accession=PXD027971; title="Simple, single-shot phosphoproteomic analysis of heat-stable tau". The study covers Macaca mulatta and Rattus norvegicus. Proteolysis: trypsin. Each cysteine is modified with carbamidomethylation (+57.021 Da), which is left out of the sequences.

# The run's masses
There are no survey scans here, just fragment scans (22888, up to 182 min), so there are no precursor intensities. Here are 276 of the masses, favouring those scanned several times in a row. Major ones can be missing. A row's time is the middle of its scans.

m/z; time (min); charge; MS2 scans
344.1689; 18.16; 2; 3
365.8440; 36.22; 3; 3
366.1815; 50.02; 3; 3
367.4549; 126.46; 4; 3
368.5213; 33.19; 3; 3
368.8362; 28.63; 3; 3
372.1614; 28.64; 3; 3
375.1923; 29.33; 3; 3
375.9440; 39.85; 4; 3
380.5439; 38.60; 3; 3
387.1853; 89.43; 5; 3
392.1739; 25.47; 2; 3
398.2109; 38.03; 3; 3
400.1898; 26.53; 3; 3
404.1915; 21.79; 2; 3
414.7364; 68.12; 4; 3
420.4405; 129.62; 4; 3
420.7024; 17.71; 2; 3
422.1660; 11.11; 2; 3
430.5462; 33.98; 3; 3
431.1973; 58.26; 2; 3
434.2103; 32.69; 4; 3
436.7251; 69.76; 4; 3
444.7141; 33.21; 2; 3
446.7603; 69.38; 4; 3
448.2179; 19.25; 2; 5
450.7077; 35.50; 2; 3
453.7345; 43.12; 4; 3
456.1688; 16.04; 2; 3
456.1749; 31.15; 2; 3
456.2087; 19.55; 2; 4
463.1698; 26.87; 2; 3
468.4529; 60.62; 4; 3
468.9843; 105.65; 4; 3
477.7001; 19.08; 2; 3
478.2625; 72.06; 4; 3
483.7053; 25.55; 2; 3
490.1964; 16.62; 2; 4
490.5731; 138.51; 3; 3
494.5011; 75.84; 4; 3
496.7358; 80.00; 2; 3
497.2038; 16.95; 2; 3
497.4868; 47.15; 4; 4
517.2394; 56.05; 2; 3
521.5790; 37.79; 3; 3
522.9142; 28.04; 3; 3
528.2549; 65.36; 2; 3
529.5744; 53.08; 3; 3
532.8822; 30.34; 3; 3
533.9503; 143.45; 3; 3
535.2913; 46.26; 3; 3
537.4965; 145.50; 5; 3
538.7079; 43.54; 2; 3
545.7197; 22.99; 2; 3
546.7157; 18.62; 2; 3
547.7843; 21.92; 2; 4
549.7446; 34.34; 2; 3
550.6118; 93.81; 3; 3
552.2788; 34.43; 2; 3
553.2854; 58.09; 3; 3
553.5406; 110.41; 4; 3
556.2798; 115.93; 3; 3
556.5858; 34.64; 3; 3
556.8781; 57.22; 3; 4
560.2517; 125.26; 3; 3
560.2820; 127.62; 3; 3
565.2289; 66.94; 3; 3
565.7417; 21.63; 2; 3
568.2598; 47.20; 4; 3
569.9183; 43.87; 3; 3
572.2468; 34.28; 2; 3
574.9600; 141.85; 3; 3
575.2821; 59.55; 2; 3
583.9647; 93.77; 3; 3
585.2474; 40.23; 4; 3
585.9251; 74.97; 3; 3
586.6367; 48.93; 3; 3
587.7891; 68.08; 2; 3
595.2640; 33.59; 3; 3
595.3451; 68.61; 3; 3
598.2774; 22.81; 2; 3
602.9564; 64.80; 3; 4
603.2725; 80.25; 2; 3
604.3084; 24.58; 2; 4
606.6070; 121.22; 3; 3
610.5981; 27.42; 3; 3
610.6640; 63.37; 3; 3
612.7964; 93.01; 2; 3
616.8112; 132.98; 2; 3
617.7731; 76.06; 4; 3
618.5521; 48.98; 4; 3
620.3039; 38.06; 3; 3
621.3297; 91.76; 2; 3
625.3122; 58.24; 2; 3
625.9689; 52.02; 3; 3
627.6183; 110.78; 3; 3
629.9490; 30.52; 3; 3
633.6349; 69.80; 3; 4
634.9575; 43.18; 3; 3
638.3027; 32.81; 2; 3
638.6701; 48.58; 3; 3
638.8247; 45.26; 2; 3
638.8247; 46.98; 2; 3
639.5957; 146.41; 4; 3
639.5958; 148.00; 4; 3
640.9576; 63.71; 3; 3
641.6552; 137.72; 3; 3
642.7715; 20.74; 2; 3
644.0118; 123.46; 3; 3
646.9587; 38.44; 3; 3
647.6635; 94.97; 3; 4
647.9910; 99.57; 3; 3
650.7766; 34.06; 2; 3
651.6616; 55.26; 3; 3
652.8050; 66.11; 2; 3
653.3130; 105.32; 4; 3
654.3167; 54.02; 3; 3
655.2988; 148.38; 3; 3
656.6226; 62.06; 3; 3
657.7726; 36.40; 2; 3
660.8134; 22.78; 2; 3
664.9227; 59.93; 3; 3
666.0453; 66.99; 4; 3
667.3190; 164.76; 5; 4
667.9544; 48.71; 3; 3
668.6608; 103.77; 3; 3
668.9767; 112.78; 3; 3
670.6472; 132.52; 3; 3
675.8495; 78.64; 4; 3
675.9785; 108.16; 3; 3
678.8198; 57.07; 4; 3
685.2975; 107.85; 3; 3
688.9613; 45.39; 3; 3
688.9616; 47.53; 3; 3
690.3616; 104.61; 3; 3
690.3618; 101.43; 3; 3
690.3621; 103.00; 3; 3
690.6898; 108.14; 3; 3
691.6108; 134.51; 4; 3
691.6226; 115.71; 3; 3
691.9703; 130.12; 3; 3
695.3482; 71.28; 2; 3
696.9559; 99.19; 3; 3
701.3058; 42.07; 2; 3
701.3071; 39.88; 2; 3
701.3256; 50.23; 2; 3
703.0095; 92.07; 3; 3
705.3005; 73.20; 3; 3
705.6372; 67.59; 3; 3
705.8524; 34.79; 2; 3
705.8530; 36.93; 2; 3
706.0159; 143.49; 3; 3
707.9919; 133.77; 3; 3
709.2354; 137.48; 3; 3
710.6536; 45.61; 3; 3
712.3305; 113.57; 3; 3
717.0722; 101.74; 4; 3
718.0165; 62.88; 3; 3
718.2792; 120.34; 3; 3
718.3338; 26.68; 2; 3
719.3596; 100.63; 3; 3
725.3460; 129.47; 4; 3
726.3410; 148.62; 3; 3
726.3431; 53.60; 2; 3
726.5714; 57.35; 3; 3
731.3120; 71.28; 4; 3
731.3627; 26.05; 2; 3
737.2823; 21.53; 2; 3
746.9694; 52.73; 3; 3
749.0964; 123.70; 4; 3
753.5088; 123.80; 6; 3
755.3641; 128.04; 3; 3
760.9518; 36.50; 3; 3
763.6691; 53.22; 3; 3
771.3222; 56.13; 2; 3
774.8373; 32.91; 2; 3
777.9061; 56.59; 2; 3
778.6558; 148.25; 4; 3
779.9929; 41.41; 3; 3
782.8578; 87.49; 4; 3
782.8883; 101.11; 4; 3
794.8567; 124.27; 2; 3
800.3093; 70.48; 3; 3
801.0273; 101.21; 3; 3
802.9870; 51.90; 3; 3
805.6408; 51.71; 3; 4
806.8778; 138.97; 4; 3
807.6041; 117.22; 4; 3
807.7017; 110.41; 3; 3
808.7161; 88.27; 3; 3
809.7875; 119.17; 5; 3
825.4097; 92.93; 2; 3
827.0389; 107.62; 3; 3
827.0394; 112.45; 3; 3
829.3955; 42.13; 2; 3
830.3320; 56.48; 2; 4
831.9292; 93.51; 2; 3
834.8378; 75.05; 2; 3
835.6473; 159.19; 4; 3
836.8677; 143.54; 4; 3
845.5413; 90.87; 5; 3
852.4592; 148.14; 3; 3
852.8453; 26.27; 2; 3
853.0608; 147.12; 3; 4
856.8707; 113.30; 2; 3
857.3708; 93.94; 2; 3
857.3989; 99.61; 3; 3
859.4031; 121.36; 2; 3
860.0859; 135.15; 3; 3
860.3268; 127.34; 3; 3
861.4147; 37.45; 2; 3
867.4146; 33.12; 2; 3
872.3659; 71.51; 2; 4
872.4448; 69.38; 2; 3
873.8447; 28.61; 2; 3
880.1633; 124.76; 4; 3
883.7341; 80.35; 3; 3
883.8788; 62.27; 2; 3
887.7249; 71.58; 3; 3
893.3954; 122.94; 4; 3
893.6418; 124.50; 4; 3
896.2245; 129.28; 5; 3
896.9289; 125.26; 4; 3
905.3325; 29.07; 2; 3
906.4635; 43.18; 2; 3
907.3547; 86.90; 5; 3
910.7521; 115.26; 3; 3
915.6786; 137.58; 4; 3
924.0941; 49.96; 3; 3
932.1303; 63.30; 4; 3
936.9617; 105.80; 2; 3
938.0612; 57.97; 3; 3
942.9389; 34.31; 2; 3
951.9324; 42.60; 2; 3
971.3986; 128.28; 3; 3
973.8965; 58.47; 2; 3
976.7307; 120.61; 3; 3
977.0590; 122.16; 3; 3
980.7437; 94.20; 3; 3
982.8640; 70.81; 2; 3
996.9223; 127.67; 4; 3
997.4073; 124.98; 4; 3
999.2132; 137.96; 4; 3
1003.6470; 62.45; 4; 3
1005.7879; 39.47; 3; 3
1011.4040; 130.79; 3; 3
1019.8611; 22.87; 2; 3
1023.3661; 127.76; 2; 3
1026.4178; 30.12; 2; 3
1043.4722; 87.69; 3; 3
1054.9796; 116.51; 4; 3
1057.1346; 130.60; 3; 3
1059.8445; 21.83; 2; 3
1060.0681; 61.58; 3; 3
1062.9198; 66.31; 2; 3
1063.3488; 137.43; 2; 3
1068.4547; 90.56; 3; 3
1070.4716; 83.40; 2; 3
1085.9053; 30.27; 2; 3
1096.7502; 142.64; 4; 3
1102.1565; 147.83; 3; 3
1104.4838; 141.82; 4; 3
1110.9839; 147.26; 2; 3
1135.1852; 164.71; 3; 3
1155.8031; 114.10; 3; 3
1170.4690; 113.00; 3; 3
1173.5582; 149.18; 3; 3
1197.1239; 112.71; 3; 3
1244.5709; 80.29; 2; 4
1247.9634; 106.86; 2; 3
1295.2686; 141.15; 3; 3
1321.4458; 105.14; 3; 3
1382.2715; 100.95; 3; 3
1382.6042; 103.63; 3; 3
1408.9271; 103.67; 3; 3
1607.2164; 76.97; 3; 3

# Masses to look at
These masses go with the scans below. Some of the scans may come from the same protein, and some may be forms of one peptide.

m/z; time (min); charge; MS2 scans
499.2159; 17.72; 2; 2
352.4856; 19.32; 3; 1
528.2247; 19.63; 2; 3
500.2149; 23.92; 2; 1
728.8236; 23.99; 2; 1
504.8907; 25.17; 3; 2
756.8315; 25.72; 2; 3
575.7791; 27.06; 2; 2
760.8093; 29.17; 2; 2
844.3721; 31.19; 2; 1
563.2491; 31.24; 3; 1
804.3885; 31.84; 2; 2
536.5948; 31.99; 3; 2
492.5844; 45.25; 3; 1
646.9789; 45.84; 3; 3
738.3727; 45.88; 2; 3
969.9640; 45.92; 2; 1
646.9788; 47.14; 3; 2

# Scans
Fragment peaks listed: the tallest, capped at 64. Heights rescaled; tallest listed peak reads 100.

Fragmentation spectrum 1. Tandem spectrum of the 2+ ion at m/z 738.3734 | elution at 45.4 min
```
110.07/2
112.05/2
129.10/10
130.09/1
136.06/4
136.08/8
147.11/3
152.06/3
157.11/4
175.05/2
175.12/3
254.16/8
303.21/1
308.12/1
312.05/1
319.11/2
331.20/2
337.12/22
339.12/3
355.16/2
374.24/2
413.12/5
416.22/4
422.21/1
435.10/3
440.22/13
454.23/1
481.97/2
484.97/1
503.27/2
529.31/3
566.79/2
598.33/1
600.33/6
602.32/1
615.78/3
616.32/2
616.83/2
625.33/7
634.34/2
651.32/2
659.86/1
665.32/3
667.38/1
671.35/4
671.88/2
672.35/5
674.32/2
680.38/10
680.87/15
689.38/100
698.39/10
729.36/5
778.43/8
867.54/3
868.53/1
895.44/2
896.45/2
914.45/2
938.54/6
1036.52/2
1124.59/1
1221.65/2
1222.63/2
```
Peak annotations: 147.11 (y1 +K), 374.24 (y3 +QV), 503.27 (y4 +E), 600.33 (y5 +P), 1036.52 (y8 +IRS(ph)), 254.16 (b2 +RP), 440.22 (b4 +AD), 615.78 (b10++), 665.32 (b11++ +V), 129.10 (y1-H2O), 130.09 (y1-NH3), 938.54 (y8-H3PO4), 1124.59 (y10-H3PO4), 1221.65 (y11-H3PO4), 651.32 (y11-H2O++), 422.21 (b4-H2O), 778.43 (b7-H3PO4), 566.79 (b10-H3PO4++), 689.38 (precursor-H3PO4++), 729.36 (precursor-H2O++), 355.16 (int. PEQ), 454.23 (int. PEQV)
Leading candidate: RPADIRS(ph)PEQVK
Certainty: confident, 99%

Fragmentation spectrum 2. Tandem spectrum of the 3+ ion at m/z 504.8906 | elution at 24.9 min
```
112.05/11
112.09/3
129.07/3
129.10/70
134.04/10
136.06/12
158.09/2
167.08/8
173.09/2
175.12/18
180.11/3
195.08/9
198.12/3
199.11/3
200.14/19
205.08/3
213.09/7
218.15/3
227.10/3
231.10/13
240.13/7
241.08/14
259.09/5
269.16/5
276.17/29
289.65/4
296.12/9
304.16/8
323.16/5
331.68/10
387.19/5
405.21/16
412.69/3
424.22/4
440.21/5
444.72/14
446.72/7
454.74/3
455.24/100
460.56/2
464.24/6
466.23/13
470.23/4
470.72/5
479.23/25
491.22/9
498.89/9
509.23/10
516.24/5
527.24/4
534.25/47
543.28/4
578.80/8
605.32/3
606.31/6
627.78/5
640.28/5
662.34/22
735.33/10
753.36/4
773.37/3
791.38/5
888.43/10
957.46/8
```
Peak annotations: 175.12 (y1 +R), 276.17 (y2 +T), 405.21 (y3 +E), 534.25 (y4 +E), 662.34 (y5 +K), 331.68 (y5++), 791.38 (y6 +E), 888.43 (y7 +P), 444.72 (y7++), 627.78 (y10++ +AKS(ph)), 259.09 (b2 +EE), 158.09 (y1-NH3), 387.19 (y3-H2O), 516.24 (y4-H2O), 323.16 (y5-NH3++), 773.37 (y6-H2O), 957.46 (y8-H3PO4), 479.23 (y8-H3PO4++), 543.28 (y9-H3PO4++), 578.80 (y10-H3PO4++), 241.08 (b2-H2O), 440.21 (b4-H2O), 527.24 (b5-H3PO4), 231.10 (a2), 498.89 (precursor-H2O+++), 199.11 (int. PE-CO), 200.14 (int. AK), 227.10 (int. PE), 112.09 (immonium R-NH3)
Leading candidate: EEAKS(ph)PEKEETR
Certainty: confident, 99%

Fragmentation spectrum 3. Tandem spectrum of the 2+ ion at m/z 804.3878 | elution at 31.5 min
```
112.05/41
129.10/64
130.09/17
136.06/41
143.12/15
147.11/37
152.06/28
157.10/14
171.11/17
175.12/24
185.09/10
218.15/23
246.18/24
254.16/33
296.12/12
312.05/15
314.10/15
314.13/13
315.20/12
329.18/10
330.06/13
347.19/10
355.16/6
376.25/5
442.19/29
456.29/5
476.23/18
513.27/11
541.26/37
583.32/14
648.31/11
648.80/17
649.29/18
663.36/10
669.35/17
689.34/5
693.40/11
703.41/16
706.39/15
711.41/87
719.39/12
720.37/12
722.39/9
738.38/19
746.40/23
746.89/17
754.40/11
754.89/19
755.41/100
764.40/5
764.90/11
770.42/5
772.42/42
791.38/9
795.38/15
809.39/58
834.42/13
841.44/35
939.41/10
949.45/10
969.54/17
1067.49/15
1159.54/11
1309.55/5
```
Peak annotations: 147.11 (y1 +K), 218.15 (y2 +A), 347.19 (y3 +E), 476.23 (y4 +E), 772.42 (y7 +PAK), 939.41 (y8 +S(ph)), 185.09 (b2 +SP), 314.13 (b3 +E), 442.19 (b4 +Q), 541.26 (b5 +V), 669.35 (b6 +K), 129.10 (y1-H2O), 130.09 (y1-NH3), 329.18 (y3-H2O), 754.40 (y7-H2O), 841.44 (y8-H3PO4), 969.54 (y9-H3PO4), 663.36 (y12-H3PO4++), 296.12 (b3-H2O), 738.38 (b7-H3PO4), 157.10 (a2), 513.27 (a5), 795.38 (precursor-H2O++), 355.16 (int. PEQ)
Leading candidate: SPEQVKS(ph)PAKEEAK
Certainty: confident, 99%
Probably co-isolated: VAEDDEDDDVETKK, 2+, precursor 804.35. Ions: 171.11 (b2), 376.25 (y3), 719.39 (y6), 834.42 (y7), 949.45 (y8)

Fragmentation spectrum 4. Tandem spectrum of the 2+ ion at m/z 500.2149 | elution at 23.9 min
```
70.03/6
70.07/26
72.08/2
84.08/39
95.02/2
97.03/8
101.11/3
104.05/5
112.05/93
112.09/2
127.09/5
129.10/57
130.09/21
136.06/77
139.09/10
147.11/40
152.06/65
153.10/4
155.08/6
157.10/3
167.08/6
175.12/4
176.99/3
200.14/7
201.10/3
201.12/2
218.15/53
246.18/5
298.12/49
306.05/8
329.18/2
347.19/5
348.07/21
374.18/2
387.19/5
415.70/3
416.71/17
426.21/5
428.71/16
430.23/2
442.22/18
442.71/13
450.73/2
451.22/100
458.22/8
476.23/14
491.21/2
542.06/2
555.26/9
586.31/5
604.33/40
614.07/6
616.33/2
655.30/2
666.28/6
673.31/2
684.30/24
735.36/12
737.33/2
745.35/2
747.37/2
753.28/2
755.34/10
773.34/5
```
Peak annotations: 147.11 (y1 +K), 218.15 (y2 +A), 347.19 (y3 +E), 476.23 (y4 +E), 604.33 (y5 +K), 735.36 (y6 +M), 416.71 (y7++ +P), 129.10 (y1-H2O), 130.09 (y1-NH3), 200.14 (y2-H2O), 201.12 (y2-NH3), 329.18 (y3-H2O), 458.22 (y4-H2O), 586.31 (y5-H2O), 167.08 (b2-H3PO4), 298.12 (b3-H3PO4), 426.21 (b4-H3PO4), 555.26 (b5-H3PO4), 684.30 (b6-H3PO4), 755.34 (b7-H3PO4), 451.22 (precursor-H3PO4++), 491.21 (precursor-H2O++), 387.19 (int. KEE), 70.07 (immonium P), 84.08 (immonium K-NH3), 101.11 (immonium K), 104.05 (immonium M)
Leading candidate: S(ph)PMKEEAK
Certainty: confident, 99%

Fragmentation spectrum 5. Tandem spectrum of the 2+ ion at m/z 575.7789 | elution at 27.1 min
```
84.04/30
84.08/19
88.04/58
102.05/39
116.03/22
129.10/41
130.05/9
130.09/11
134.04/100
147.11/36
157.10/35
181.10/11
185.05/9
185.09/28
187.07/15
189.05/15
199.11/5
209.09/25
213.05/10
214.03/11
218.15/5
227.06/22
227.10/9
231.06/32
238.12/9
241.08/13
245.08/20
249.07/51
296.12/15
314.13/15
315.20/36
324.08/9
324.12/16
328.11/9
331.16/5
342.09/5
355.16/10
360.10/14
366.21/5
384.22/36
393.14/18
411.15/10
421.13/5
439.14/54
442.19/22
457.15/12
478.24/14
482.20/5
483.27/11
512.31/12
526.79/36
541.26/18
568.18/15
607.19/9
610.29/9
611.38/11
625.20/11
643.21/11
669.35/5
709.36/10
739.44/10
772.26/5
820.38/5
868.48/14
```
Relative to scan 3, the neutral mass is about 457.22 Da lighter. The peaks in common include scan 3's b2, b3, b4, b5, b6, y1 and y2. Moved by the same mass: scan 3's y7 to 315.20 (y3 here), y8 to 482.20 (y4 here).
Peak annotations: 147.11 (y1 +K), 218.15 (y2 +A), 315.20 (y3 +P), 482.20 (y4 +S(ph)), 610.29 (y5 +K), 709.36 (y6 +V), 185.09 (b2 +SP), 314.13 (b3 +E), 442.19 (b4 +Q), 541.26 (b5 +V), 669.35 (b6 +K), 129.10 (y1-H2O), 130.09 (y1-NH3), 384.22 (y4-H3PO4), 512.31 (y5-H3PO4), 611.38 (y6-H3PO4), 739.44 (y7-H3PO4), 820.38 (y7-NH3), 868.48 (y8-H3PO4), 483.27 (y9-H3PO4++), 296.12 (b3-H2O), 157.10 (a2), 526.79 (precursor-H3PO4++), 355.16 (int. PEQ), 84.04 (immonium E-H2O), 84.08 (immonium K-NH3), 102.05 (immonium E)
Leading candidate: SPEQVKS(ph)PAK
Certainty: confident, 99%

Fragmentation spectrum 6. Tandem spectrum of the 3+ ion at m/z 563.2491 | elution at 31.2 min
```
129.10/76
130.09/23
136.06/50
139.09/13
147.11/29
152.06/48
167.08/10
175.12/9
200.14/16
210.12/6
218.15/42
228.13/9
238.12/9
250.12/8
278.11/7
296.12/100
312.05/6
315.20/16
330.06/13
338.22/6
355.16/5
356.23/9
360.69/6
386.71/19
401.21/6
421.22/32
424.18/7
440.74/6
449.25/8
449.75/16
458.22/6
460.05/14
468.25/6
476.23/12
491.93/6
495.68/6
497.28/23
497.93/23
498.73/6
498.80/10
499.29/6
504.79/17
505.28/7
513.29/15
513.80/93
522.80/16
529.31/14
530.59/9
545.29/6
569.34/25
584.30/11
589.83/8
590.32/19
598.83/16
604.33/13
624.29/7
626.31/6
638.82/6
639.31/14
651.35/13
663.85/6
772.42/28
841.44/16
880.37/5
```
Against scan 3, this peptide measures about 79.96 Da heavier. The peaks in common include that scan's y1, y2, y4 and y7.
Peak annotations: 147.11 (y1 +K), 218.15 (y2 +A), 476.23 (y4 +EE), 604.33 (y5 +K), 772.42 (y7 +PA), 386.71 (y7++), 129.10 (y1-H2O), 130.09 (y1-NH3), 200.14 (y2-H2O), 458.22 (y4-H2O), 841.44 (y8-H3PO4), 421.22 (y8-H3PO4++), 598.83 (y11-H3PO4++), 638.82 (y11-H2O++), 639.31 (y11-NH3++), 167.08 (b2-H3PO4), 296.12 (b3-H3PO4), 424.18 (b4-H3PO4), 651.35 (b6-H3PO4), 530.59 (precursor-H3PO4+++), 355.16 (int. PEQ), 626.31 (int. PAKEEA)
Leading candidate: S(ph)PEQVKS(ph)PAKEEAK
Certainty: confident, 99%

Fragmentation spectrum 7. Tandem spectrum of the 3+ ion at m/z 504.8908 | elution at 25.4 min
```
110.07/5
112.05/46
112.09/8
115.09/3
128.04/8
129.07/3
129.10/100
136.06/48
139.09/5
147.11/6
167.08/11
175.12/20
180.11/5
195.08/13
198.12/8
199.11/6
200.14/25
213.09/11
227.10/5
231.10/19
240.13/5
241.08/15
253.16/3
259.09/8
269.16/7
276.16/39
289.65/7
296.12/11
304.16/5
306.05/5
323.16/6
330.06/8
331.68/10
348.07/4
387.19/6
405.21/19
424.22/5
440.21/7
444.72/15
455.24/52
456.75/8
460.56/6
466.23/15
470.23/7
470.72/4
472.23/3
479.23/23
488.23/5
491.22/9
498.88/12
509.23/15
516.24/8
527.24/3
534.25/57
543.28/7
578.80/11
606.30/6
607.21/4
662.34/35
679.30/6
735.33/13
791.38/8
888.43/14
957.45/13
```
Same precursor as scan 2. Recurring here: scan 2's y2, y3, y4, y5, y5++, y6, y7 and y7++.
Peak annotations: 175.12 (y1 +R), 276.16 (y2 +T), 405.21 (y3 +E), 534.25 (y4 +E), 662.34 (y5 +K), 331.68 (y5++), 791.38 (y6 +E), 888.43 (y7 +P), 444.72 (y7++), 259.09 (b2 +EE), 387.19 (y3-H2O), 516.24 (y4-H2O), 323.16 (y5-NH3++), 957.45 (y8-H3PO4), 479.23 (y8-H3PO4++), 543.28 (y9-H3PO4++), 578.80 (y10-H3PO4++), 241.08 (b2-H2O), 440.21 (b4-H2O), 527.24 (b5-H3PO4), 607.21 (b5-H2O), 231.10 (a2), 472.23 (precursor-H3PO4+++), 498.88 (precursor-H2O+++), 199.11 (int. PE-CO), 200.14 (int. AK), 227.10 (int. PE), 488.23 (int. KEET), 112.09 (immonium R-NH3)
Leading candidate: EEAKS(ph)PEKEETR
Certainty: confident, 99%

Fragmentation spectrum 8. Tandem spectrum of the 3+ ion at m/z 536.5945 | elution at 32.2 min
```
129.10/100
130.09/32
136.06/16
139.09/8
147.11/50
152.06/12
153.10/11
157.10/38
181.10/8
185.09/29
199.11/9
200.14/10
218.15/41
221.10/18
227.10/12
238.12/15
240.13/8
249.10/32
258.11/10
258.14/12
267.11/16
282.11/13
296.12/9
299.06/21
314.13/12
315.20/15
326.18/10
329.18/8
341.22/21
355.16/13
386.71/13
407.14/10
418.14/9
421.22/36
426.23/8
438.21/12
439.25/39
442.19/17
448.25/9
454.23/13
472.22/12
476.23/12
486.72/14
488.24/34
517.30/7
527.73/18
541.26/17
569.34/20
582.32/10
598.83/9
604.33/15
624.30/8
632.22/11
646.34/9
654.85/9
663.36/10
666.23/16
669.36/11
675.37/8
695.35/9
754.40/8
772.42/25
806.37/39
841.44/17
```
The same neutral mass as scan 3, at another charge. Recurring here: scan 3's b3, b4, b5, b6, y1, y2, y4 and y7.
Peak annotations: 147.11 (y1 +K), 218.15 (y2 +A), 476.23 (y4 +EE), 604.33 (y5 +K), 675.37 (y6 +A), 772.42 (y7 +P), 386.71 (y7++), 185.09 (b2 +SP), 314.13 (b3 +E), 442.19 (b4 +Q), 541.26 (b5 +V), 669.36 (b6 +K), 129.10 (y1-H2O), 130.09 (y1-NH3), 200.14 (y2-H2O), 329.18 (y3-H2O), 754.40 (y7-H2O), 841.44 (y8-H3PO4), 421.22 (y8-H3PO4++), 598.83 (y11-H3PO4++), 663.36 (y12-H3PO4++), 296.12 (b3-H2O), 326.18 (b6-H2O++), 157.10 (a2), 355.16 (int. PEQ), 426.23 (int. PAKE), 454.23 (int. PEQV), 582.32 (int. PEQVK)
Leading candidate: SPEQVKS(ph)PAKEEAK
Certainty: confident, 99%

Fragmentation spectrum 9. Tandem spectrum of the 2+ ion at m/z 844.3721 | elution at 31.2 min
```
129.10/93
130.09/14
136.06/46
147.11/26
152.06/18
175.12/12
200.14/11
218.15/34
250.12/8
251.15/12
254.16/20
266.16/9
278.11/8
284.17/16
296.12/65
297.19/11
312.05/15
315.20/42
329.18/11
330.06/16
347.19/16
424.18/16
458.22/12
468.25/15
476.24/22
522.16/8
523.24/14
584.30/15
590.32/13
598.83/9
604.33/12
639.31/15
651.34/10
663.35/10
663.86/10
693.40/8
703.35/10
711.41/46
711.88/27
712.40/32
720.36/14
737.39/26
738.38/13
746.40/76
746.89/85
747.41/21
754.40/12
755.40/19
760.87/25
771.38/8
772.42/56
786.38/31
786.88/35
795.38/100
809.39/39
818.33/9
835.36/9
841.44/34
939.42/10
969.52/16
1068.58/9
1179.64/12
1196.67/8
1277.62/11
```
The same neutral mass as scan 6, at another charge and at about the same time. The peaks in common include that scan's y1, y2, y4, y5 and y7.
Peak annotations: 147.11 (y1 +K), 218.15 (y2 +A), 347.19 (y3 +E), 476.24 (y4 +E), 604.33 (y5 +K), 772.42 (y7 +PA), 939.42 (y8 +S(ph)), 760.87 (y13++), 522.16 (b4), 129.10 (y1-H2O), 130.09 (y1-NH3), 200.14 (y2-H2O), 329.18 (y3-H2O), 458.22 (y4-H2O), 754.40 (y7-H2O), 755.40 (y7-NH3), 841.44 (y8-H3PO4), 969.52 (y9-H3PO4), 1196.67 (y11-H3PO4), 1277.62 (y11-NH3), 598.83 (y11-H3PO4++), 639.31 (y11-NH3++), 663.35 (y12-H3PO4++), 703.35 (y12-H2O++), 711.88 (y13-H3PO4++), 296.12 (b3-H3PO4), 424.18 (b4-H3PO4), 523.24 (b5-H3PO4), 651.34 (b6-H3PO4), 818.33 (b7-H3PO4), 795.38 (precursor-H3PO4++), 835.36 (precursor-H2O++), 297.19 (int. PAK), 663.86 (y12-H3PO4++ iso1)
Leading candidate: S(ph)PEQVKS(ph)PAKEEAK
Certainty: confident, 99%

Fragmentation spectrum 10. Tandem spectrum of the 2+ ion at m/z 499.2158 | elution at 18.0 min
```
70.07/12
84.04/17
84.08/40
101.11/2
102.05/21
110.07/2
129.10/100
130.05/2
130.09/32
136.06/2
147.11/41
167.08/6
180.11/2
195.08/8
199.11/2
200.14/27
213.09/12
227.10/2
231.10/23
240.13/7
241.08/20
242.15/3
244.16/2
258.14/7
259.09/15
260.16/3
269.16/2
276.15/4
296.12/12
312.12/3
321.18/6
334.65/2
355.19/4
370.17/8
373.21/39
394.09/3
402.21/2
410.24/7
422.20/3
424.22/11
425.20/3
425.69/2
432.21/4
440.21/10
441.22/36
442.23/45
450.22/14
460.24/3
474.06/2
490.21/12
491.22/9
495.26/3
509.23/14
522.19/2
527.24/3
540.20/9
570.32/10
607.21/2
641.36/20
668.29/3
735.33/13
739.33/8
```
Relative to scan 2, the neutral mass is about 515.23 Da lighter. Recurring here: scan 2's b2. Shifted by that mass, divided by the ion's charge: that scan's y5 to 147.11 (y1 here), y6 to 276.15 (y2 here), y7 to 373.21 (y3 here), y10++ to 370.17 (y6++ here).
Peak annotations: 147.11 (y1 +K), 276.15 (y2 +E), 373.21 (y3 +P), 540.20 (y4 +S(ph)), 668.29 (y5 +K), 334.65 (y5++), 739.33 (y6 +A), 370.17 (y6++), 259.09 (b2 +EE), 129.10 (y1-H2O), 130.09 (y1-NH3), 258.14 (y2-H2O), 355.19 (y3-H2O), 442.23 (y4-H3PO4), 522.19 (y4-H2O), 570.32 (y5-H3PO4), 641.36 (y6-H3PO4), 321.18 (y6-H3PO4++), 425.69 (y7-H2O++), 241.08 (b2-H2O), 312.12 (b3-H2O), 440.21 (b4-H2O), 527.24 (b5-H3PO4), 607.21 (b5-H2O), 102.05 (a1), 231.10 (a2), 450.22 (precursor-H3PO4++), 490.21 (precursor-H2O++), 199.11 (int. PE-CO), 200.14 (int. AK), 227.10 (int. PE), 70.07 (immonium P), 84.04 (immonium E-H2O), 84.08 (immonium K-NH3), 101.11 (immonium K)
Leading candidate: EEAKS(ph)PEK
Certainty: confident, 99%

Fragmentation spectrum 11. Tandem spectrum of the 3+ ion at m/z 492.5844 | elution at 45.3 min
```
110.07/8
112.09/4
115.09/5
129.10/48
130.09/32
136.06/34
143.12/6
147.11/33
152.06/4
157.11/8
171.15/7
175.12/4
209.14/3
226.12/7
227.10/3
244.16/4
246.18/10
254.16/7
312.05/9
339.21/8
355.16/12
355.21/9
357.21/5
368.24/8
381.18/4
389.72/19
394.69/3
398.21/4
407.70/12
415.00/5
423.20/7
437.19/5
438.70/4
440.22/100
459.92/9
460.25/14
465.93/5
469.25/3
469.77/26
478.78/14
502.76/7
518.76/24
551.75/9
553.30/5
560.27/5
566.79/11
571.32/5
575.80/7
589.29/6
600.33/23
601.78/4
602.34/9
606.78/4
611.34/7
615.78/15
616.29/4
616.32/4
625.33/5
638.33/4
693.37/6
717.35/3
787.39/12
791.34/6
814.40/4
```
The same neutral mass as scan 1, in a different charge state and at about the same time. The peaks in common include that scan's b2, b4, b10++, y1 and y5.
Peak annotations: 147.11 (y1 +K), 246.18 (y2 +V), 600.33 (y5 +PEQ), 518.76 (y8++ +IRS(ph)), 254.16 (b2 +RP), 440.22 (b4 +AD), 553.30 (b5 +I), 355.21 (b6++ +R), 438.70 (b7++ +S(ph)), 551.75 (b9++ +PE), 615.78 (b10++ +Q), 129.10 (y1-H2O), 130.09 (y1-NH3), 357.21 (y3-NH3), 469.77 (y8-H3PO4++), 611.34 (y11-H3PO4++), 423.20 (b4-NH3), 389.72 (b7-H3PO4++), 502.76 (b9-H3PO4++), 566.79 (b10-H3PO4++), 606.78 (b10-H2O++), 616.32 (b11-H3PO4++), 459.92 (precursor-H3PO4+++), 227.10 (int. PE), 355.16 (int. PEQ), 437.19 (int. IRS(ph)), 112.09 (immonium R-NH3), 460.25 (precursor-H3PO4+++ iso1)
Leading candidate: RPADIRS(ph)PEQVK
Certainty: confident, 99%

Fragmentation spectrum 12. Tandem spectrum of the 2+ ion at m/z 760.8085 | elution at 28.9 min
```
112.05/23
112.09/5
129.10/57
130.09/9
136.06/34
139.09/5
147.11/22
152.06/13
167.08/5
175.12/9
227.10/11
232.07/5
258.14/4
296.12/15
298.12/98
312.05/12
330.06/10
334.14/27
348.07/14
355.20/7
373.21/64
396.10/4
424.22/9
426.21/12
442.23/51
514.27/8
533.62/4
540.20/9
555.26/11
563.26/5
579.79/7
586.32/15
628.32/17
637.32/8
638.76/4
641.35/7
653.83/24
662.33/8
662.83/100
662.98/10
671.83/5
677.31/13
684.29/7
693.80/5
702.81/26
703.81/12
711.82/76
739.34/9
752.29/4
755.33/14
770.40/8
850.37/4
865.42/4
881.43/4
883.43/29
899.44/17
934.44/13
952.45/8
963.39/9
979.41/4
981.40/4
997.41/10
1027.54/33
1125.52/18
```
Against scan 4, this peptide measures about 521.19 Da heavier. Recurring here: that scan's y1. Moved by the same mass, divided by the ion's charge: scan 4's y2 to 739.34 (y6 here), y4 to 997.41 (y8 here), y5 to 1125.52 (y9 here), y7++ to 677.31 (y11++ here).
Peak annotations: 147.11 (y1 +K), 373.21 (y3 +PE), 540.20 (y4 +S(ph)), 739.34 (y6 +AK), 997.41 (y8 +EE), 1125.52 (y9 +K), 563.26 (y9++), 677.31 (y11++ +PM), 396.10 (b3 +S(ph)PM), 981.40 (b8), 129.10 (y1-H2O), 130.09 (y1-NH3), 258.14 (y2-H2O), 355.20 (y3-H2O), 442.23 (y4-H3PO4), 641.35 (y6-H3PO4), 770.40 (y7-H3PO4), 850.37 (y7-H2O), 899.44 (y8-H3PO4), 979.41 (y8-H2O), 1027.54 (y9-H3PO4), 514.27 (y9-H3PO4++), 579.79 (y10-H3PO4++), 628.32 (y11-H3PO4++), 167.08 (b2-H3PO4), 298.12 (b3-H3PO4), 426.21 (b4-H3PO4), 555.26 (b5-H3PO4), 684.29 (b6-H3PO4), 755.33 (b7-H3PO4), 883.43 (b8-H3PO4), 963.39 (b8-H2O), 638.76 (b11-H3PO4++), 711.82 (precursor-H3PO4++), 752.29 (precursor-NH3++), 227.10 (int. PE)
Leading candidate: S(ph)PMKEEAKS(ph)PEK
Certainty: confident, 99%

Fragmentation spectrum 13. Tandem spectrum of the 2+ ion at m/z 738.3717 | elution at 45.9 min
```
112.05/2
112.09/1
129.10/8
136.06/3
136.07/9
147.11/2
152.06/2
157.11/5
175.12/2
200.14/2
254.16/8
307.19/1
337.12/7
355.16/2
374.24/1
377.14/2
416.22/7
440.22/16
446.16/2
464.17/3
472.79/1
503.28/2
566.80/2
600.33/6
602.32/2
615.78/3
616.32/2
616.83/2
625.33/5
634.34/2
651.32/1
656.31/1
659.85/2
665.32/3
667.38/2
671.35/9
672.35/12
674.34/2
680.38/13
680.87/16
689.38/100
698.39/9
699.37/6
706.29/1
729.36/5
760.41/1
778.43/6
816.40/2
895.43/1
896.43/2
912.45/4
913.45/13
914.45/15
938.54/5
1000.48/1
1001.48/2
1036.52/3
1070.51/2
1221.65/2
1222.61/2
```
Same neutral mass as scan 11, in a different charge state. Recurring here: scan 11's b2, b4, b10++, y1 and y5.
Peak annotations: 147.11 (y1 +K), 374.24 (y3 +QV), 503.28 (y4 +E), 600.33 (y5 +P), 1036.52 (y8 +IRS(ph)), 254.16 (b2 +RP), 440.22 (b4 +AD), 615.78 (b10++), 665.32 (b11++ +V), 129.10 (y1-H2O), 938.54 (y8-H3PO4), 1221.65 (y11-H3PO4), 307.19 (b3-H2O), 778.43 (b7-H3PO4), 566.80 (b10-H3PO4++), 616.32 (b11-H3PO4++), 656.31 (b11-H2O++), 689.38 (precursor-H3PO4++), 729.36 (precursor-H2O++), 355.16 (int. PEQ), 112.09 (immonium R-NH3)
Leading candidate: RPADIRS(ph)PEQVK
Certainty: confident, 99%

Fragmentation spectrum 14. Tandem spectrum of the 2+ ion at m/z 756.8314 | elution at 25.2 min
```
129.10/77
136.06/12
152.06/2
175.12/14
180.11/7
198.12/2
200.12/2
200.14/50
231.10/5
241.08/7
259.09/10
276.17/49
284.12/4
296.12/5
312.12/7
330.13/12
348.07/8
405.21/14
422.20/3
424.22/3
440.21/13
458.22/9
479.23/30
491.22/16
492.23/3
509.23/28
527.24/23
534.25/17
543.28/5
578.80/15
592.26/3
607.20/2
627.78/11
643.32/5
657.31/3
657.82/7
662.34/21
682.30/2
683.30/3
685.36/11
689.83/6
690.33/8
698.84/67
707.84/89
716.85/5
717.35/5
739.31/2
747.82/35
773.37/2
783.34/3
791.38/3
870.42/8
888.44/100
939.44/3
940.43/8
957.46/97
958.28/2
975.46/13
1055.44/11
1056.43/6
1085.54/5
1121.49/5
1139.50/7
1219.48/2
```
The same neutral mass as scan 2, at another charge and at about the same time. Recurring here: scan 2's y1, y2, y3, y4, y5, y6, y7 and y10++.
Peak annotations: 175.12 (y1 +R), 276.17 (y2 +T), 405.21 (y3 +E), 534.25 (y4 +E), 662.34 (y5 +K), 791.38 (y6 +E), 888.44 (y7 +P), 1055.44 (y8 +S(ph)), 592.26 (y9++ +K), 627.78 (y10++ +A), 259.09 (b2 +EE), 330.13 (b3 +A), 458.22 (b4 +K), 773.37 (y6-H2O), 870.42 (y7-H2O), 957.46 (y8-H3PO4), 479.23 (y8-H3PO4++), 1085.54 (y9-H3PO4), 543.28 (y9-H3PO4++), 578.80 (y10-H3PO4++), 643.32 (y11-H3PO4++), 683.30 (y11-H2O++), 241.08 (b2-H2O), 312.12 (b3-H2O), 440.21 (b4-H2O), 527.24 (b5-H3PO4), 607.20 (b5-H2O), 1139.50 (b10-H3PO4), 1219.48 (b10-H2O), 231.10 (a2), 707.84 (precursor-H3PO4++), 747.82 (precursor-H2O++), 200.14 (int. AK)
Leading candidate: EEAKS(ph)PEKEETR
Certainty: confident, 99%

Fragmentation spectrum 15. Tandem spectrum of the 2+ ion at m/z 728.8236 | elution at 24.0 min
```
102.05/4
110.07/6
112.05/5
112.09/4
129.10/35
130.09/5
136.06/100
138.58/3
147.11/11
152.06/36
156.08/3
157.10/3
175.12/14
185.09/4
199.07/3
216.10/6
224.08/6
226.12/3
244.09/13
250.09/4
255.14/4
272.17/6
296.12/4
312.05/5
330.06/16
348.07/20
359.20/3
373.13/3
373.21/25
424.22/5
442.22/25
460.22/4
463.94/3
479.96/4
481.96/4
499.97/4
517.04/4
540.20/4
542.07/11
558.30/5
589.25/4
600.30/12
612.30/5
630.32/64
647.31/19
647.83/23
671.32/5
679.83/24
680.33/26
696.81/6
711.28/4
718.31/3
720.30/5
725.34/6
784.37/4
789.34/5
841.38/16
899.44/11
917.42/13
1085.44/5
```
Compared with scan 12, this peptide measures about 63.97 Da lighter. The peaks in common include that scan's y1, y3 and y4. Moved by the same mass: that scan's b8 to 917.42.
Peak annotations: 147.11 (y1 +K), 373.21 (y3 +PE), 540.20 (y4 +S(ph)), 185.09 (b2 +SP), 460.22 (b4 +M(ox)K), 718.31 (b6 +EE), 789.34 (b7 +A), 917.42 (b8 +K), 129.10 (y1-H2O), 130.09 (y1-NH3), 442.22 (y4-H3PO4), 899.44 (b8-H2O), 157.10 (a2), 679.83 (precursor-H3PO4++), 720.30 (precursor-NH3++), 102.05 (immonium E), 680.33 (precursor-H3PO4++ iso1)
Leading candidate: SPM(ox)KEEAKS(ph)PEK
Certainty: confident, 99%

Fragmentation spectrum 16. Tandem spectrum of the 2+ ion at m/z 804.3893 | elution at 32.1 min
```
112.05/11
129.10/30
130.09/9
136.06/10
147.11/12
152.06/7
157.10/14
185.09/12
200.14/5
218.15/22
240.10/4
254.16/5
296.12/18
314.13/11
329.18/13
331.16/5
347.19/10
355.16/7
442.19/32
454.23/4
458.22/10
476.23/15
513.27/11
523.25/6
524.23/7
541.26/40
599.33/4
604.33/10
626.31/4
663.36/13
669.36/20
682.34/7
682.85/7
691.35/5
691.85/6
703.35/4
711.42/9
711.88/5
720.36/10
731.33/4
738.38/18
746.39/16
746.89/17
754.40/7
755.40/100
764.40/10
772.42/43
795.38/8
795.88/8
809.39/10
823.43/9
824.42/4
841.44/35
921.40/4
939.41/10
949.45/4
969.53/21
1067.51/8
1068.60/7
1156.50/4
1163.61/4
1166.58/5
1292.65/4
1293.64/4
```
Same neutral mass as scan 8, at another charge and at about the same time. The peaks in common include scan 8's b4, b5, b6, y1, y2, y4, y5 and y7.
Peak annotations: 147.11 (y1 +K), 218.15 (y2 +A), 347.19 (y3 +E), 476.23 (y4 +E), 604.33 (y5 +K), 772.42 (y7 +PA), 939.41 (y8 +S(ph)), 1067.51 (y9 +K), 1166.58 (y10 +V), 185.09 (b2 +SP), 314.13 (b3 +E), 442.19 (b4 +Q), 541.26 (b5 +V), 669.36 (b6 +K), 731.33 (b13++), 129.10 (y1-H2O), 130.09 (y1-NH3), 200.14 (y2-H2O), 329.18 (y3-H2O), 458.22 (y4-H2O), 754.40 (y7-H2O), 841.44 (y8-H3PO4), 921.40 (y8-H2O), 969.53 (y9-H3PO4), 1068.60 (y10-H3PO4), 663.36 (y12-H3PO4++), 711.88 (y13-H3PO4++), 296.12 (b3-H2O), 523.25 (b5-H2O), 524.23 (b5-NH3), 738.38 (b7-H3PO4), 1163.61 (b11-H3PO4), 1292.65 (b12-H3PO4), 157.10 (a2), 513.27 (a5), 755.40 (precursor-H3PO4++), 795.38 (precursor-H2O++), 355.16 (int. PEQ), 454.23 (int. PEQV), 626.31 (int. PAKEEA), 795.88 (precursor-H2O++ iso1)
Leading candidate: SPEQVKS(ph)PAKEEAK
Certainty: confident, 99%

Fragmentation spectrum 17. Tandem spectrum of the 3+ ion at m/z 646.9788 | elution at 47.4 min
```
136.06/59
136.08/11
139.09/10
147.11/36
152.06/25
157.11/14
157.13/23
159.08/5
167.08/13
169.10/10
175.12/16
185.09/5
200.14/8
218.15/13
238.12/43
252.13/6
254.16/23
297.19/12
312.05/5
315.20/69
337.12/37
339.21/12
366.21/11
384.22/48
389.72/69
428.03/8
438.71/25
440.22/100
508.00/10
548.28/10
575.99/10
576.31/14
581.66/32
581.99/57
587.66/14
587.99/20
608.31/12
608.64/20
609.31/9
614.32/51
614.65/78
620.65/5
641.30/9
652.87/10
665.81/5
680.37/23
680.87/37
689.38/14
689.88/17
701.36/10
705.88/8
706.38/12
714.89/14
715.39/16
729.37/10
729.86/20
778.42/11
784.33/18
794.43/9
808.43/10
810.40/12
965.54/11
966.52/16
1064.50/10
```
Compared with scan 1, the neutral mass is about 463.18 Da heavier. Recurring here: scan 1's b2, b4 and y1.
Peak annotations: 147.11 (y1 +K), 218.15 (y2 +A), 315.20 (y3 +P), 254.16 (b2 +RP), 440.22 (b4 +AD), 438.71 (b7++ +IRS(ph)), 729.37 (b12++), 200.14 (y2-H2O), 297.19 (y3-H2O), 384.22 (y4-H3PO4), 965.54 (y9-H3PO4), 701.36 (y12-H3PO4++), 778.42 (b7-H3PO4), 389.72 (b7-H3PO4++), 680.37 (b12-H3PO4++), 614.32 (precursor-H3PO4+++), 641.30 (precursor-NH3+++), 614.65 (precursor-H3PO4+++ iso1), 680.87 (b12-H3PO4++ iso1)
Leading candidate: RPADIRS(ph)PEQVKS(ph)PAK
Certainty: probable, 90%

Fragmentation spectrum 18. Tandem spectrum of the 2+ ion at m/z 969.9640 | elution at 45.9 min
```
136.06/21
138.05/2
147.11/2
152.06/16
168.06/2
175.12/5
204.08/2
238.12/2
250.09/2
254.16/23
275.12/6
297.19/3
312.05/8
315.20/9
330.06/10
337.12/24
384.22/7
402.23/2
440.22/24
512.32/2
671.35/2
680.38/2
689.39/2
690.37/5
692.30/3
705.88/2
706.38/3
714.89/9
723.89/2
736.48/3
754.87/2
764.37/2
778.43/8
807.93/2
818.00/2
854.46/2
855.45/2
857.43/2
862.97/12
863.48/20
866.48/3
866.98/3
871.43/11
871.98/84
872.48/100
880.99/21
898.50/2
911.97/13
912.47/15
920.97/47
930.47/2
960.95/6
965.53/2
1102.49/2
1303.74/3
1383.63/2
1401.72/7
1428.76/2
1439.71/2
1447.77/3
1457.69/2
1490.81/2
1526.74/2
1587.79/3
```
Same neutral mass as scan 17, in a different charge state. The peaks in common include that scan's b2, b4, y1 and y3.
Peak annotations: 147.11 (y1 +K), 315.20 (y3 +PA), 254.16 (b2 +RP), 440.22 (b4 +AD), 1102.49 (b9), 297.19 (y3-H2O), 384.22 (y4-H3PO4), 512.32 (y5-H3PO4), 965.53 (y9-H3PO4), 1401.72 (y12-H3PO4), 1587.79 (y14-H3PO4), 778.43 (b7-H3PO4), 1439.71 (b12-H2O), 680.38 (b12-H3PO4++), 1526.74 (b13-H3PO4), 920.97 (precursor-H3PO4++), 960.95 (precursor-H2O++)
Leading candidate: RPADIRS(ph)PEQVKS(ph)PAK
Certainty: confident, 99%

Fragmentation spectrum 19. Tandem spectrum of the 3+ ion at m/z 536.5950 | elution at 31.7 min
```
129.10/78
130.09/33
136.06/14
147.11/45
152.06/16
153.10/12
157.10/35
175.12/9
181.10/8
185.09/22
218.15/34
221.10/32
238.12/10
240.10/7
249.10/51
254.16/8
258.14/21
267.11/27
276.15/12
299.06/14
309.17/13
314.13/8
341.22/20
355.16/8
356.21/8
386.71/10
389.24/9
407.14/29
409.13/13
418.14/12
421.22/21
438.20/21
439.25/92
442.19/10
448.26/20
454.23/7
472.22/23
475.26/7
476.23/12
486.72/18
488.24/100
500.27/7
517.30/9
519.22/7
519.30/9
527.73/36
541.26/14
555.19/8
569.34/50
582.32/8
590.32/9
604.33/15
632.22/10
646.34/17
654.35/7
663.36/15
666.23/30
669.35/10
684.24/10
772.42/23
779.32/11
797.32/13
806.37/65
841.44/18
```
Same neutral mass as scan 16, in a different charge state and at about the same time. The peaks in common include that scan's b4, b5, b6, y1, y2, y4, y5 and y7.
Peak annotations: 147.11 (y1 +K), 218.15 (y2 +A), 476.23 (y4 +EE), 604.33 (y5 +K), 772.42 (y7 +PA), 386.71 (y7++), 185.09 (b2 +SP), 314.13 (b3 +E), 442.19 (b4 +Q), 541.26 (b5 +V), 669.35 (b6 +K), 129.10 (y1-H2O), 130.09 (y1-NH3), 841.44 (y8-H3PO4), 421.22 (y8-H3PO4++), 663.36 (y12-H3PO4++), 157.10 (a2), 355.16 (int. PEQ), 454.23 (int. PEQV), 582.32 (int. PEQVK)
Leading candidate: SPEQVKS(ph)PAKEEAK
Certainty: confident, 99%

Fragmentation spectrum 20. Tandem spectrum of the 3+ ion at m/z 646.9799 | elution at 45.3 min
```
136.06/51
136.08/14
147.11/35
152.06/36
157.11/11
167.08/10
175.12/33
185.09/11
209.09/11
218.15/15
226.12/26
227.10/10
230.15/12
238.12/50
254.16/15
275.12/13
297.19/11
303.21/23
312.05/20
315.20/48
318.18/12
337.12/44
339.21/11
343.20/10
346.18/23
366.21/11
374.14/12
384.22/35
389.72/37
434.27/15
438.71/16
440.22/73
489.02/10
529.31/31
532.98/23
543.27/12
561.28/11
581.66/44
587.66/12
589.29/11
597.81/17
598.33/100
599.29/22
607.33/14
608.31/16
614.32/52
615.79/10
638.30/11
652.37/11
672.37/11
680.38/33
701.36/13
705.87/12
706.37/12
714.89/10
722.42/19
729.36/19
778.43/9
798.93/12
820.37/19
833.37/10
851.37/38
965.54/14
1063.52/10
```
Same precursor as scan 17, but 2 min earlier. The peaks in common include that scan's b2, b4, b7++, b12++, y1, y2 and y3.
Peak annotations: 147.11 (y1 +K), 218.15 (y2 +A), 315.20 (y3 +P), 1063.52 (y9), 254.16 (b2 +RP), 440.22 (b4 +AD), 438.71 (b7++ +IRS(ph)), 615.79 (b10++ +PEQ), 729.36 (b12++ +VK), 297.19 (y3-H2O), 384.22 (y4-H3PO4), 346.18 (y6-H2O++), 965.54 (y9-H3PO4), 701.36 (y12-H3PO4++), 778.43 (b7-H3PO4), 389.72 (b7-H3PO4++), 680.38 (b12-H3PO4++), 614.32 (precursor-H3PO4+++)
Leading candidate: RPADIRS(ph)PEQVKS(ph)PAK
Certainty: confident, 99%

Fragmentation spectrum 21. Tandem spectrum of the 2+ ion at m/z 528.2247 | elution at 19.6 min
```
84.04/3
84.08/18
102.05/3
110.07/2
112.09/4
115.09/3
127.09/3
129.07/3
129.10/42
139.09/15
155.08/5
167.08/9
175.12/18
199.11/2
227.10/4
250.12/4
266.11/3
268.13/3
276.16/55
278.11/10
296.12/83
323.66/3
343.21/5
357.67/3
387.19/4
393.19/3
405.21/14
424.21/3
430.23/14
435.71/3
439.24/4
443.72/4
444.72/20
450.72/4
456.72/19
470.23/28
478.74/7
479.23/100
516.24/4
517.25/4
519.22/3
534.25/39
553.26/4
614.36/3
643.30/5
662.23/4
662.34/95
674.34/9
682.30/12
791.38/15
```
Relative to scan 14, this peptide measures about 457.21 Da lighter. Recurring here: that scan's y1, y2, y3, y4, y5 and y6.
Peak annotations: 175.12 (y1 +R), 276.16 (y2 +T), 405.21 (y3 +E), 534.25 (y4 +E), 662.34 (y5 +K), 791.38 (y6 +E), 444.72 (y7++ +P), 516.24 (y4-H2O), 387.19 (y6-H2O++), 435.71 (y7-H2O++), 167.08 (b2-H3PO4), 296.12 (b3-H3PO4), 424.21 (b4-H3PO4), 553.26 (b5-H3PO4), 682.30 (b6-H3PO4), 479.23 (precursor-H3PO4++), 519.22 (precursor-H2O++), 199.11 (int. PE-CO), 227.10 (int. PE), 84.04 (immonium E-H2O), 84.08 (immonium K-NH3), 102.05 (immonium E), 112.09 (immonium R-NH3)
Leading candidate: S(ph)PEKEETR
Certainty: confident, 99%

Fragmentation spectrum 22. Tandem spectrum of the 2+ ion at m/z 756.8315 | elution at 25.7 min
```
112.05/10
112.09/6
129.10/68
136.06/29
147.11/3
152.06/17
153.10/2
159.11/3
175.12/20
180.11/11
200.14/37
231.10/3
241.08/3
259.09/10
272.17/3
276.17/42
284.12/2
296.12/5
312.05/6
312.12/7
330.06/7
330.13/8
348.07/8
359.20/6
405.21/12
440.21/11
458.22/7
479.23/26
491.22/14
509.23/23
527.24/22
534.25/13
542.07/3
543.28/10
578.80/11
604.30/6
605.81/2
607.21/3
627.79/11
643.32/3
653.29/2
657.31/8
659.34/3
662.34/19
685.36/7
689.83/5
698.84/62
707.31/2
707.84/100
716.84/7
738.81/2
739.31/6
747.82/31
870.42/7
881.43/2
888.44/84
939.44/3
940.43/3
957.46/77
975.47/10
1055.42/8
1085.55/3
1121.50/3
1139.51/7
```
Same precursor as scan 14. The peaks in common include that scan's y1, y2, y3, y4, y5, y7, y8 and y10++.
Peak annotations: 175.12 (y1 +R), 276.17 (y2 +T), 405.21 (y3 +E), 534.25 (y4 +E), 662.34 (y5 +K), 888.44 (y7 +PE), 1055.42 (y8 +S(ph)), 627.79 (y10++ +AK), 259.09 (b2 +EE), 330.13 (b3 +A), 458.22 (b4 +K), 870.42 (y7-H2O), 957.46 (y8-H3PO4), 479.23 (y8-H3PO4++), 1085.55 (y9-H3PO4), 543.28 (y9-H3PO4++), 578.80 (y10-H3PO4++), 643.32 (y11-H3PO4++), 241.08 (b2-H2O), 312.12 (b3-H2O), 440.21 (b4-H2O), 527.24 (b5-H3PO4), 607.21 (b5-H2O), 881.43 (b8-H3PO4), 1139.51 (b10-H3PO4), 231.10 (a2), 707.84 (precursor-H3PO4++), 747.82 (precursor-H2O++), 200.14 (int. AK), 112.09 (immonium R-NH3)
Leading candidate: EEAKS(ph)PEKEETR
Certainty: confident, 99%

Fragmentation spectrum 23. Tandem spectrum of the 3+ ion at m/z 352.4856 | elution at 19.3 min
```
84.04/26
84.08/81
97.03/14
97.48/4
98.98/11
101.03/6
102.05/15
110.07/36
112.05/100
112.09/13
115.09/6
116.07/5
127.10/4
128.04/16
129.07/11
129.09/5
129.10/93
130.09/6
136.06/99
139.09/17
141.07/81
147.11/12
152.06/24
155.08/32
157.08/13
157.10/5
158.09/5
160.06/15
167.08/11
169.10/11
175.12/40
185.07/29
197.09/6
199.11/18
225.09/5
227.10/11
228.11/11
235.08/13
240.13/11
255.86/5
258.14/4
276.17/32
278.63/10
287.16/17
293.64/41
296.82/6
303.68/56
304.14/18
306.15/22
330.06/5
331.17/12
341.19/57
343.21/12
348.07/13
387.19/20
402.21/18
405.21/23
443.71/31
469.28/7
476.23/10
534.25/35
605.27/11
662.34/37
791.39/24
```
Same neutral mass as scan 21, at another charge and at about the same time. Recurring here: that scan's y1, y2, y3, y4, y5 and y6.
Peak annotations: 175.12 (y1 +R), 276.17 (y2 +T), 405.21 (y3 +E), 534.25 (y4 +E), 662.34 (y5 +K), 791.39 (y6 +E), 296.82 (y7+++ +P), 158.09 (y1-NH3), 167.08 (b2-H3PO4), 84.04 (immonium E-H2O), 84.08 (immonium K-NH3), 102.05 (immonium E), 112.09 (immonium R-NH3)
Leading candidate: S(ph)PEKEETR
Certainty: confident, 99%

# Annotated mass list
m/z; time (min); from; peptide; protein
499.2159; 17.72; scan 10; EEAKS(ph)PEK; Nefh
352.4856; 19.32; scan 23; S(ph)PEKEETR; Nefh
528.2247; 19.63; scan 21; S(ph)PEKEETR; Nefh
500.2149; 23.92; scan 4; S(ph)PMKEEAK; Nefh
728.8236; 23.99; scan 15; SPM(ox)KEEAKS(ph)PEK; Nefh
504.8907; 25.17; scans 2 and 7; EEAKS(ph)PEKEETR; Nefh
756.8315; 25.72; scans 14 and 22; EEAKS(ph)PEKEETR; Nefh
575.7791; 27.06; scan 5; SPEQVKS(ph)PAK; Nefh
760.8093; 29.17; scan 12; S(ph)PMKEEAKS(ph)PEK; Nefh
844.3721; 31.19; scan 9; S(ph)PEQVKS(ph)PAKEEAK; Nefh
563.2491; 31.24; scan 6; S(ph)PEQVKS(ph)PAKEEAK; Nefh
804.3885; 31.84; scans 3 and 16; SPEQVKS(ph)PAKEEAK; Nefh
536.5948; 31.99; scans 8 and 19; SPEQVKS(ph)PAKEEAK; Nefh
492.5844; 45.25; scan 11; RPADIRS(ph)PEQVK; Nefh
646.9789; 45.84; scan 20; RPADIRS(ph)PEQVKS(ph)PAK; Nefh
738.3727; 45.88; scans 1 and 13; RPADIRS(ph)PEQVK; Nefh
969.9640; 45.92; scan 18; RPADIRS(ph)PEQVKS(ph)PAK; Nefh
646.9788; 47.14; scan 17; RPADIRS(ph)PEQVKS(ph)PAK; Nefh

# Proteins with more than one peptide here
- Scans 1, 2, 3, 4, 5, 6, 7, 8, 9, 10, 11, 12, 13, 14, 15, 16, 17, 18, 19, 20, 21, 22 and 23: 9 peptides of Neurofilament heavy polypeptide (Nefh, P16884, Rattus norvegicus). These scans cover residues 808-819 and 840-867 of its 1072 residues.